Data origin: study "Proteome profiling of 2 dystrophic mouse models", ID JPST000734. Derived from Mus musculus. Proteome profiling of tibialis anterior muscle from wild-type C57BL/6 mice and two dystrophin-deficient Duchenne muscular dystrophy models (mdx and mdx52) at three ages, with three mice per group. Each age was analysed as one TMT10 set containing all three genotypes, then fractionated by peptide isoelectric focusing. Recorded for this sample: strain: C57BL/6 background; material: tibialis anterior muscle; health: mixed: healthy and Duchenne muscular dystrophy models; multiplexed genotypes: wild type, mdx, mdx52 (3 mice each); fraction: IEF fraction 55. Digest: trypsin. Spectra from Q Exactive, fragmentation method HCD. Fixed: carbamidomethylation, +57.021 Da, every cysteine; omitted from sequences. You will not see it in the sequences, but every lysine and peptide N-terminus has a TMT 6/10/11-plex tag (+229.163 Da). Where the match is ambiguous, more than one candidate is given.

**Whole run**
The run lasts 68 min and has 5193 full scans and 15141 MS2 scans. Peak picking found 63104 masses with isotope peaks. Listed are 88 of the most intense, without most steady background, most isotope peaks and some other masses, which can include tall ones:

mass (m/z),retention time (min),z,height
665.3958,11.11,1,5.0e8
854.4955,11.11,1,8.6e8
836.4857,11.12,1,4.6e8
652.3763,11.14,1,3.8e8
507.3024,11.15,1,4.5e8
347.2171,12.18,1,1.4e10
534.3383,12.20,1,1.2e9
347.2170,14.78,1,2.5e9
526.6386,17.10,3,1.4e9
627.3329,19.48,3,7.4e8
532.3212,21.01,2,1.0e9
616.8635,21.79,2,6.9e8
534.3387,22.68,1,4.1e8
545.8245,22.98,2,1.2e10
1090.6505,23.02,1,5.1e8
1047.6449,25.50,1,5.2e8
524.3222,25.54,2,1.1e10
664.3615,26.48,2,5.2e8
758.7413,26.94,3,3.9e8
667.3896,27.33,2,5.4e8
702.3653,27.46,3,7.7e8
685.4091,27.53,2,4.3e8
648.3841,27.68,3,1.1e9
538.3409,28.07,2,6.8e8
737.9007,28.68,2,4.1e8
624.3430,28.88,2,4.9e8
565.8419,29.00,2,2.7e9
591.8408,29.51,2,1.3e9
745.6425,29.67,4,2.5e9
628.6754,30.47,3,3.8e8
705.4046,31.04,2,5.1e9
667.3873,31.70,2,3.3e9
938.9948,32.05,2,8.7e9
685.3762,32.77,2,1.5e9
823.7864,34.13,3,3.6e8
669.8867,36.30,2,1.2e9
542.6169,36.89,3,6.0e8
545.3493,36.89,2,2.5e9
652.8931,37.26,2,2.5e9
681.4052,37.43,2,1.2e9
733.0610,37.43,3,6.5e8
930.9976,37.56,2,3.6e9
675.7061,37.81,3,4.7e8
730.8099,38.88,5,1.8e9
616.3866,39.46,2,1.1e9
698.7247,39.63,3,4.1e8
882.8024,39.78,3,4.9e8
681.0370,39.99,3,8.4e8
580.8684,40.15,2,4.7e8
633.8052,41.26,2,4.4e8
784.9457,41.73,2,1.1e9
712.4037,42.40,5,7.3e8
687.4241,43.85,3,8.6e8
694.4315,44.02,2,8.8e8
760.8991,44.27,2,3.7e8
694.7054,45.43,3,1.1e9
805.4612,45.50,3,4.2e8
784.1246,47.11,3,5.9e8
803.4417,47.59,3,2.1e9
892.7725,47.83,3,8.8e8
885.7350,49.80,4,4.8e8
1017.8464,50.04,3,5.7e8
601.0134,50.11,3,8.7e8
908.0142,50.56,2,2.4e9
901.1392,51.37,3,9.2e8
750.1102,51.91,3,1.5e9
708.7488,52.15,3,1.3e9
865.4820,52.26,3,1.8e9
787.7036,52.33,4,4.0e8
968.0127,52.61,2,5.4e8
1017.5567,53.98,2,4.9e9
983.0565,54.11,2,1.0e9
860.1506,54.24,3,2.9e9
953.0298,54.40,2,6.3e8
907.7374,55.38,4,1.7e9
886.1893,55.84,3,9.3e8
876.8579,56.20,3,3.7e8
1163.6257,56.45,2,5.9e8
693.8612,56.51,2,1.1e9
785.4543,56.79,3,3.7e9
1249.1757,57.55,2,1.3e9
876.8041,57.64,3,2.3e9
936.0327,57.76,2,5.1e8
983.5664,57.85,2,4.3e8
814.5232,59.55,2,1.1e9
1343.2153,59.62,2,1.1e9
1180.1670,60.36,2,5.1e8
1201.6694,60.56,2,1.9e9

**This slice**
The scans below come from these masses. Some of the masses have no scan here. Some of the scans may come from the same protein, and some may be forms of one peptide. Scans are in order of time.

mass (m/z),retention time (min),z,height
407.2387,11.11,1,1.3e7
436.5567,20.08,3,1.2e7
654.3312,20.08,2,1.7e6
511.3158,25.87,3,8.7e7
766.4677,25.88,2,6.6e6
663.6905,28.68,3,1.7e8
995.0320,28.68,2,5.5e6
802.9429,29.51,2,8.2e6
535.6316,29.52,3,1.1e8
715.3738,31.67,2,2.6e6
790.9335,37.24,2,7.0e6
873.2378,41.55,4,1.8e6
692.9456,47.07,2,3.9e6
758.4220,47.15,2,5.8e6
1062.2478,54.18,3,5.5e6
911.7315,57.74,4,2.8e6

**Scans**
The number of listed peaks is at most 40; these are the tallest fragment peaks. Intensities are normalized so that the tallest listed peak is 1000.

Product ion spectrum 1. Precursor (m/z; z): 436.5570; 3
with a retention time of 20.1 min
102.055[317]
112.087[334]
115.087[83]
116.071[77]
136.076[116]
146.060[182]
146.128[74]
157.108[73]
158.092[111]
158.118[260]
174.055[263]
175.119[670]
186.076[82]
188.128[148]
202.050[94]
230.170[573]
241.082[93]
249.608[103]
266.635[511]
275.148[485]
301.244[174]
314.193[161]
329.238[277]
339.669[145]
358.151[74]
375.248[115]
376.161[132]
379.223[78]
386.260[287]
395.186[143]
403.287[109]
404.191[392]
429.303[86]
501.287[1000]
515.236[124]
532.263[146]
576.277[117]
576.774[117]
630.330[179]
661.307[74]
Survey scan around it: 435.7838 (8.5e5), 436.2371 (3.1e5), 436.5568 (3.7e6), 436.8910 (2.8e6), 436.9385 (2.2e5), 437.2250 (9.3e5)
Candidate: VGDEEW[Dioxidation]RR (confidence 0.90)
Interpreted peaks:
| m/z | ion |
|---|---|
| 102.055 | immonium E |
| 112.087 | immonium R-NH3 |
| 157.108 | y1-H2O |
| 158.092 | y1-NH3 |
| 175.119 | y1 |
| 230.170 | tag ion |
| 266.635 | y3-NH3++ |
| 275.148 | y3++ |
| 301.244 | a1 |
| 314.193 | y2-NH3 |
| 329.238 | b1 |
| 339.669 | y4++ |
| 386.260 | b2 |
| 395.186 | y5-H2O++ |
| 404.191 | y5++ |
| 501.287 | b3 |
| 532.263 | y3-NH3 |
| 630.330 | b4 |
| 661.307 | y4-NH3 |

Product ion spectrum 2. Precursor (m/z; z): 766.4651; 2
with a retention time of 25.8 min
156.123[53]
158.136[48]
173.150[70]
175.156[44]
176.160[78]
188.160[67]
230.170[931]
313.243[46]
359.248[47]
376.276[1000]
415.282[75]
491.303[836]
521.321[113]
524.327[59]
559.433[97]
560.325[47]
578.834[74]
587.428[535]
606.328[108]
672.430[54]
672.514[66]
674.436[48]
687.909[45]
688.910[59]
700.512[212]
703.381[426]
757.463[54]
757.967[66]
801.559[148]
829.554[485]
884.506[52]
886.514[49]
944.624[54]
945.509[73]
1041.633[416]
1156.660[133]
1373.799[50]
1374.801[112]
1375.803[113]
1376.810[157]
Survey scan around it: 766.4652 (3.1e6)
Candidate: KLEPN[Deamidated]DK (confidence 0.99)
Interpreted peaks:
| m/z | ion |
|---|---|
| 230.170 | tag ion |
| 359.248 | y1-NH3 |
| 376.276 | y1 |
| 491.303 | y2 |
| 521.321 | b5++ |
| 559.433 | a1 |
| 578.834 | b6++ |
| 587.428 | b1 |
| 606.328 | y3 |
| 672.514 | a2 |
| 700.512 | b2 |
| 703.381 | y4 |
| 757.463 | p-H2O++ |
| 757.967 | p-H2O++ isotope |
| 801.559 | a3 |
| 829.554 | b3 |
| 945.509 | y6 |
| 1041.633 | b5 |
| 1156.660 | b6 |

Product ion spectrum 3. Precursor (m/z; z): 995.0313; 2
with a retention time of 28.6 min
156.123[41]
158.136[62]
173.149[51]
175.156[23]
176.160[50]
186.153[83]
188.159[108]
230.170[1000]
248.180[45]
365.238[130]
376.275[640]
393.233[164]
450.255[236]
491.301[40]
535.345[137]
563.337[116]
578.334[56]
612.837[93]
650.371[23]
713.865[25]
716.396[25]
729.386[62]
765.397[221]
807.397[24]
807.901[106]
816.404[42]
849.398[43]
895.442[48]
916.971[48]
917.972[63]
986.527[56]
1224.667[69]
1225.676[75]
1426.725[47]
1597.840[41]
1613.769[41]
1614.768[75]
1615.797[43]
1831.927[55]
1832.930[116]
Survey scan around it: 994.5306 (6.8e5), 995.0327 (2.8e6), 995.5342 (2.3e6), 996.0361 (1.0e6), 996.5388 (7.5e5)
Candidate: YGISDECKSDK (confidence 0.99)
Interpreted peaks:
| m/z | ion |
|---|---|
| 230.170 | tag ion |
| 365.238 | a1 |
| 376.275 | y1 |
| 393.233 | b1 |
| 450.255 | b2 |
| 491.301 | y2 |
| 535.345 | a3 |
| 563.337 | b3 |
| 578.334 | y3 |
| 612.837 | y6++ |
| 650.371 | b4 |
| 713.865 | y8++ |
| 765.397 | b5 |
| 807.397 | b10++ |
| 986.527 | p-NH3++ |
| 1224.667 | y6 |
| 1225.676 | y6 isotope |
| 1426.725 | y8 |

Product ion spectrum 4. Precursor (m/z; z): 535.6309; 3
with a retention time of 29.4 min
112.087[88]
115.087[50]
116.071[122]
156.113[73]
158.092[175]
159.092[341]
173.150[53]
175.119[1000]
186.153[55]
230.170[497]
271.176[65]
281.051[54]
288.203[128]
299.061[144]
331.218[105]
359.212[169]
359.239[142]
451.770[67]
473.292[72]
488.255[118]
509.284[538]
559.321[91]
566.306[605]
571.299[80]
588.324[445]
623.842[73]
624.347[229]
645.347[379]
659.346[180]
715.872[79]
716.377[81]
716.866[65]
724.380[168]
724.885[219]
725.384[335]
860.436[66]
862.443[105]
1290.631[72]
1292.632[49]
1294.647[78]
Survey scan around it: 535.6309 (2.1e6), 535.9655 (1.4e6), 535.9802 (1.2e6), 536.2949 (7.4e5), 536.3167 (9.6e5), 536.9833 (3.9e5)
Candidate: EEGKDNWIR (confidence 0.99)
Interpreted peaks:
| m/z | ion |
|---|---|
| 112.087 | immonium R-NH3 |
| 158.092 | y1-NH3 |
| 159.092 | immonium W |
| 175.119 | y1 |
| 230.170 | tag ion |
| 271.176 | y2-NH3 |
| 288.203 | y2 |
| 331.218 | a1 |
| 359.212 | b1 |
| 451.770 | b4++ |
| 473.292 | int KD |
| 488.255 | b2 |
| 509.284 | b5++ |
| 559.321 | y7++ |
| 566.306 | b6++ |
| 571.299 | y4-NH3 |
| 588.324 | y4 |
| 623.842 | y8++ |
| 659.346 | b7++ |

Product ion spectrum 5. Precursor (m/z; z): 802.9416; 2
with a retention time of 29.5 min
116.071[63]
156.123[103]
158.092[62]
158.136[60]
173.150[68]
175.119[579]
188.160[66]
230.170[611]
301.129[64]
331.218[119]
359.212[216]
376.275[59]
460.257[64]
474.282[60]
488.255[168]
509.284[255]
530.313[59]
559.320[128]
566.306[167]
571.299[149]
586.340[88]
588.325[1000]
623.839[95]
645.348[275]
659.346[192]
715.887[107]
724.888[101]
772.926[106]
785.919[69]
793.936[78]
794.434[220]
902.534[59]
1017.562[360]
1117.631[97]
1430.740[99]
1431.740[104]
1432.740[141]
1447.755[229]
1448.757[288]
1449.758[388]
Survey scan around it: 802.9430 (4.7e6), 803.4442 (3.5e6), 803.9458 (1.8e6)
The same neutral mass as scan 4, at another charge and at about the same time. The peaks in common include scan 4's b2, b5++, b6++, b7++, y1, y4, y7++ and y8++.
Candidate: EEGKDNWIR (confidence 0.99)
Interpreted peaks:
| m/z | ion |
|---|---|
| 158.092 | y1-NH3 |
| 175.119 | y1 |
| 230.170 | tag ion |
| 301.129 | int NW |
| 331.218 | a1 |
| 359.212 | b1 |
| 460.257 | a2 |
| 474.282 | y3 |
| 488.255 | b2 |
| 509.284 | b5++ |
| 530.313 | int GKD |
| 559.320 | y7++ |
| 566.306 | b6++ |
| 571.299 | y4-NH3 |
| 588.325 | y4 |
| 623.839 | y8++ |
| 659.346 | b7++ |
| 715.887 | b8++ |
| 793.936 | p-H2O++ |
| 794.434 | p-NH3++ |
| 902.534 | b4 |
| 1017.562 | b5 |
| 1117.631 | y7 |

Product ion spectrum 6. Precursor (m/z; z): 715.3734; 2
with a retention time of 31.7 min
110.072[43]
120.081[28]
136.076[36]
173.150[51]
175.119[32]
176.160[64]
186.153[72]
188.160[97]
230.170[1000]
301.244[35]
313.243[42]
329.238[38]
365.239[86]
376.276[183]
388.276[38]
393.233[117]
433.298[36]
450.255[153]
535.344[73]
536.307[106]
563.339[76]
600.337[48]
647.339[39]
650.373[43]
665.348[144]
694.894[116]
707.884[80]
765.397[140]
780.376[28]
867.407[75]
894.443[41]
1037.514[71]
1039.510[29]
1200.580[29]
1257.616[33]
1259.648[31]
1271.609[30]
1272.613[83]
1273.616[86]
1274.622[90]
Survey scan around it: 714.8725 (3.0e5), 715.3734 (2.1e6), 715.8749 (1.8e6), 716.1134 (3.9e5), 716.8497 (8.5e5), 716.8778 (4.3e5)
Relative to scan 3, this peptide measures about 559.32 Da lighter. Shared peaks include that scan's b1, b2, b3, b4, b5 and y1. Moved by the same mass: scan 3's y6 to 665.348 (y3 here), y8 to 867.407 (y5 here).
Candidate: YGISDECK (confidence 0.99)
Interpreted peaks:
| m/z | ion |
|---|---|
| 136.076 | immonium Y |
| 230.170 | tag ion |
| 365.239 | a1 |
| 376.276 | y1 |
| 393.233 | b1 |
| 450.255 | b2 |
| 535.344 | a3 |
| 536.307 | y2 |
| 563.339 | b3 |
| 647.339 | y3-H2O |
| 650.373 | b4 |
| 665.348 | y3 |
| 765.397 | b5 |
| 780.376 | y4 |
| 867.407 | y5 |
| 894.443 | b6 |
| 1037.514 | y7 |

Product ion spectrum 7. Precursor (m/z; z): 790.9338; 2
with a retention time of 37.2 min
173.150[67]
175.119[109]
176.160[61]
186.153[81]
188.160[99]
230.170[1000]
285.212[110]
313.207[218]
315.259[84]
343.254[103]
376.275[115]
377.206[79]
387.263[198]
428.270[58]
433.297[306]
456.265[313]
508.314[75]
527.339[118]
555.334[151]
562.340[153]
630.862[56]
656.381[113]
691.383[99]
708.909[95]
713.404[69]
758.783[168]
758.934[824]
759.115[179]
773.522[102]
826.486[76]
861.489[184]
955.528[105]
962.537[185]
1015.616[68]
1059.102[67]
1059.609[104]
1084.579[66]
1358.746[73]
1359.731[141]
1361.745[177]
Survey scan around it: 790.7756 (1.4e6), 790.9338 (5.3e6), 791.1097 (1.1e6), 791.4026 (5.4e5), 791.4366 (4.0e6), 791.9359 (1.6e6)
Candidate: M[Oxidation]E[Methyl]VTGLEEGK (confidence 0.90)
Interpreted peaks:
| m/z | ion |
|---|---|
| 230.170 | tag ion |
| 376.275 | y1 |
| 377.206 | b1 |
| 433.297 | y2 |
| 456.265 | b2-CH4SO |
| 555.334 | b3-CH4SO |
| 562.340 | y3 |
| 656.381 | b4-CH4SO |
| 691.383 | y4 |
| 713.404 | b5-CH4SO |
| 758.934 | p-CH4SO++ |
| 826.486 | b6-CH4SO |
| 861.489 | y6 |
| 955.528 | b7-CH4SO |
| 962.537 | y7 |
| 1084.579 | b8-CH4SO |

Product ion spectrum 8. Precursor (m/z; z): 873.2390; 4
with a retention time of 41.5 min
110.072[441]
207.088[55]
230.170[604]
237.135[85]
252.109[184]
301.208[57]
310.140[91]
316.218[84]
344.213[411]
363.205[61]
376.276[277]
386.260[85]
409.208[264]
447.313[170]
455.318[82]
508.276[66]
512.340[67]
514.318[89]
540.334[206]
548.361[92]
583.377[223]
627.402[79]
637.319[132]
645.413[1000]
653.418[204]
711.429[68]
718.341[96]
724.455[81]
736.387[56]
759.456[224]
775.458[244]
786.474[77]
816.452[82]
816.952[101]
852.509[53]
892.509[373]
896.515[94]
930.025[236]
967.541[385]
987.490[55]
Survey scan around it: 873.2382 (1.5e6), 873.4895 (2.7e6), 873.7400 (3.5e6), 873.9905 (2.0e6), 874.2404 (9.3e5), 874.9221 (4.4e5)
Candidate: NPVIAQDPKQPPDPPVDVEVHNPTAK (confidence 0.99)
Interpreted peaks:
| m/z | ion |
|---|---|
| 110.072 | immonium H |
| 230.170 | tag ion |
| 237.135 | int VH |
| 252.109 | int HN |
| 310.140 | int PPD |
| 316.218 | a1 |
| 344.213 | b1 |
| 376.276 | y1 |
| 409.208 | int DPPV |
| 447.313 | y2 |
| 455.318 | int PK |
| 508.276 | int PPVDV |
| 512.340 | a3 |
| 540.334 | b3 |
| 548.361 | y3 |
| 583.377 | int PKQ |
| 627.402 | y4-H2O |
| 637.319 | int PPVDVE |
| 645.413 | y4 |
| 653.418 | b4 |
| 711.429 | b9++ |
| 724.455 | b5 |
| 759.456 | y5 |
| 775.458 | b10++ |
| 816.452 | y13++ |
| 816.952 | y13++ isotope |
| 852.509 | b6 |
| 892.509 | int PKQPPD |
| 896.515 | y6 |
| 930.025 | b13++ |
| 967.541 | b7 |

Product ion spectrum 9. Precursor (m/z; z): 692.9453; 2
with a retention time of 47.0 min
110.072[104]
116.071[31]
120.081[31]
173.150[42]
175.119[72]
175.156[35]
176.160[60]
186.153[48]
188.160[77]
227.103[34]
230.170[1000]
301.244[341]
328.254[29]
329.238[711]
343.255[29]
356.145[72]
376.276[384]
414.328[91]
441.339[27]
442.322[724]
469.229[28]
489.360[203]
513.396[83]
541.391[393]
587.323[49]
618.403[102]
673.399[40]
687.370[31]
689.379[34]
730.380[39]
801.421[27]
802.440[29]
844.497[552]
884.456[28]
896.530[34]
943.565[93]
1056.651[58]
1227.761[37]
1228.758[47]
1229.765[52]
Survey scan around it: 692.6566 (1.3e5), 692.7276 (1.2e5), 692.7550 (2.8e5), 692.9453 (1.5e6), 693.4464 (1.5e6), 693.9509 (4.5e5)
Candidate: VIVPEEIK (confidence 0.99)
Interpreted peaks:
| m/z | ion |
|---|---|
| 227.103 | int PE |
| 230.170 | tag ion |
| 301.244 | a1 |
| 329.238 | b1 |
| 356.145 | int PEE |
| 376.276 | y1 |
| 414.328 | a2 |
| 442.322 | b2 |
| 469.229 | int PEEI |
| 489.360 | y2 |
| 513.396 | a3 |
| 541.391 | b3 |
| 618.403 | y3 |
| 844.497 | y5 |
| 896.530 | b6 |
| 943.565 | y6 |
| 1056.651 | y7 |

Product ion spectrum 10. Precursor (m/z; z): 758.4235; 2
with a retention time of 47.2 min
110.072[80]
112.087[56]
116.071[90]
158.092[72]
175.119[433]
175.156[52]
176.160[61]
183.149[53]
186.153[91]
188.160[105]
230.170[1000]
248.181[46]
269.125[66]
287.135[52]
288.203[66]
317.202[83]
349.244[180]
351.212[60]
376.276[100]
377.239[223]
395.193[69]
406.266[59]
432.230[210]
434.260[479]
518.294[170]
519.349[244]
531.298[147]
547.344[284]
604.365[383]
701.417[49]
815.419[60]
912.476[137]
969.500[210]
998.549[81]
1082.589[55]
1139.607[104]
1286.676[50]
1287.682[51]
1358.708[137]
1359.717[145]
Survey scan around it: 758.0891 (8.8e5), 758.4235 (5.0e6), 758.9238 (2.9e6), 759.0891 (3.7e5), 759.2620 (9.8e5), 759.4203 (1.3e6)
Candidate: FGIGPPAETIQ[Deamidated]R (confidence 0.99)
Interpreted peaks:
| m/z | ion |
|---|---|
| 112.087 | immonium R-NH3 |
| 158.092 | y1-NH3 |
| 175.119 | y1 |
| 230.170 | tag ion |
| 287.135 | y2-NH3 |
| 349.244 | a1 |
| 377.239 | b1 |
| 395.193 | int PPAE |
| 406.266 | a2 |
| 434.260 | b2 |
| 518.294 | y4 |
| 519.349 | a3 |
| 547.344 | b3 |
| 604.365 | b4 |
| 701.417 | b5 |
| 815.419 | y7 |
| 912.476 | y8 |
| 969.500 | y9 |
| 998.549 | b8 |
| 1082.589 | y10 |
| 1139.607 | y11 |

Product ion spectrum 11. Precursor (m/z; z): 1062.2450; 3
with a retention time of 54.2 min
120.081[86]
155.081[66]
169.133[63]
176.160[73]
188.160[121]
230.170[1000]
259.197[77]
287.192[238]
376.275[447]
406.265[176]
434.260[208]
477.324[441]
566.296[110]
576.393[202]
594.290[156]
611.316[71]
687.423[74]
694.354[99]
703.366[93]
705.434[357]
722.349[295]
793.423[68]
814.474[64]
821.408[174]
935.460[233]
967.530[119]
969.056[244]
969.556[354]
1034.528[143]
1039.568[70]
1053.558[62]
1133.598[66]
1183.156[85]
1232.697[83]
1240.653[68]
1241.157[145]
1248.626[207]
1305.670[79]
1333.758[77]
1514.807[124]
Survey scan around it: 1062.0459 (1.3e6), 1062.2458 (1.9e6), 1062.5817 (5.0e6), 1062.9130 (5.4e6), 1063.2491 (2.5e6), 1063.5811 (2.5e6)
Candidate: GFCQVNVVDRPGPPVGPVIFDEVTK (confidence 0.99)
Interpreted peaks:
| m/z | ion |
|---|---|
| 120.081 | immonium F |
| 155.081 | int PG |
| 230.170 | tag ion |
| 259.197 | a1 |
| 287.192 | b1 |
| 376.275 | y1 |
| 406.265 | a2 |
| 434.260 | b2 |
| 477.324 | y2 |
| 566.296 | a3 |
| 576.393 | y3 |
| 594.290 | b3 |
| 687.423 | y4-H2O |
| 694.354 | b10-NH3++ |
| 705.434 | y4 |
| 722.349 | b4 |
| 935.460 | b6 |
| 967.530 | y6 |
| 969.056 | y16++ |
| 969.556 | y16++ isotope |
| 1034.528 | b7 |
| 1133.598 | b8 |
| 1240.653 | b21++ |
| 1241.157 | b21++ isotope |
| 1248.626 | b9 |
| 1333.758 | y10 |

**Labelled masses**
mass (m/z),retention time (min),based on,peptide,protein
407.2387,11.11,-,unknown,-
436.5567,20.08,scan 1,VGDEEW[Dioxidation]RR,Ttn
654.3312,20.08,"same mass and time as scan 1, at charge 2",VGDEEW[Dioxidation]RR,Ttn
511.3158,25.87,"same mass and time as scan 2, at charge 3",KLEPN[Deamidated]DK,Ttn
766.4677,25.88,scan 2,KLEPN[Deamidated]DK,Ttn
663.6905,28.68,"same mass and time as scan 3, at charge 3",YGISDECKSDK,Ttn
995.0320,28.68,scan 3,YGISDECKSDK,Ttn
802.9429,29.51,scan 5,EEGKDNWIR,Ttn
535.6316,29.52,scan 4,EEGKDNWIR,Ttn
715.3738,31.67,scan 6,YGISDECK,Ttn
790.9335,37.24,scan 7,M[Oxidation]E[Methyl]VTGLEEGK,Ttn
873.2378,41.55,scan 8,NPVIAQDPKQPPDPPVDVEVHNPTAK,Ttn
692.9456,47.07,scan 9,VIVPEEIK,Ttn
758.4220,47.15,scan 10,FGIGPPAETIQ[Deamidated]R,Ttn
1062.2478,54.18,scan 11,GFCQVNVVDRPGPPVGPVIFDEVTK,Ttn
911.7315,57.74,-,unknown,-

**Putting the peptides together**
- Scans 1, 2, 3, 4, 5, 6, 7, 8, 9, 10 and 11: 10 peptides of Titin (Ttn, A2ASS6). These scans cover residues 14023-14029, 15121-15129, 15435-15444, 16358-16383, 16508-16515, 17368-17378, 17780-17791, 18691-18715 and 18943-18950 of its 35213 residues.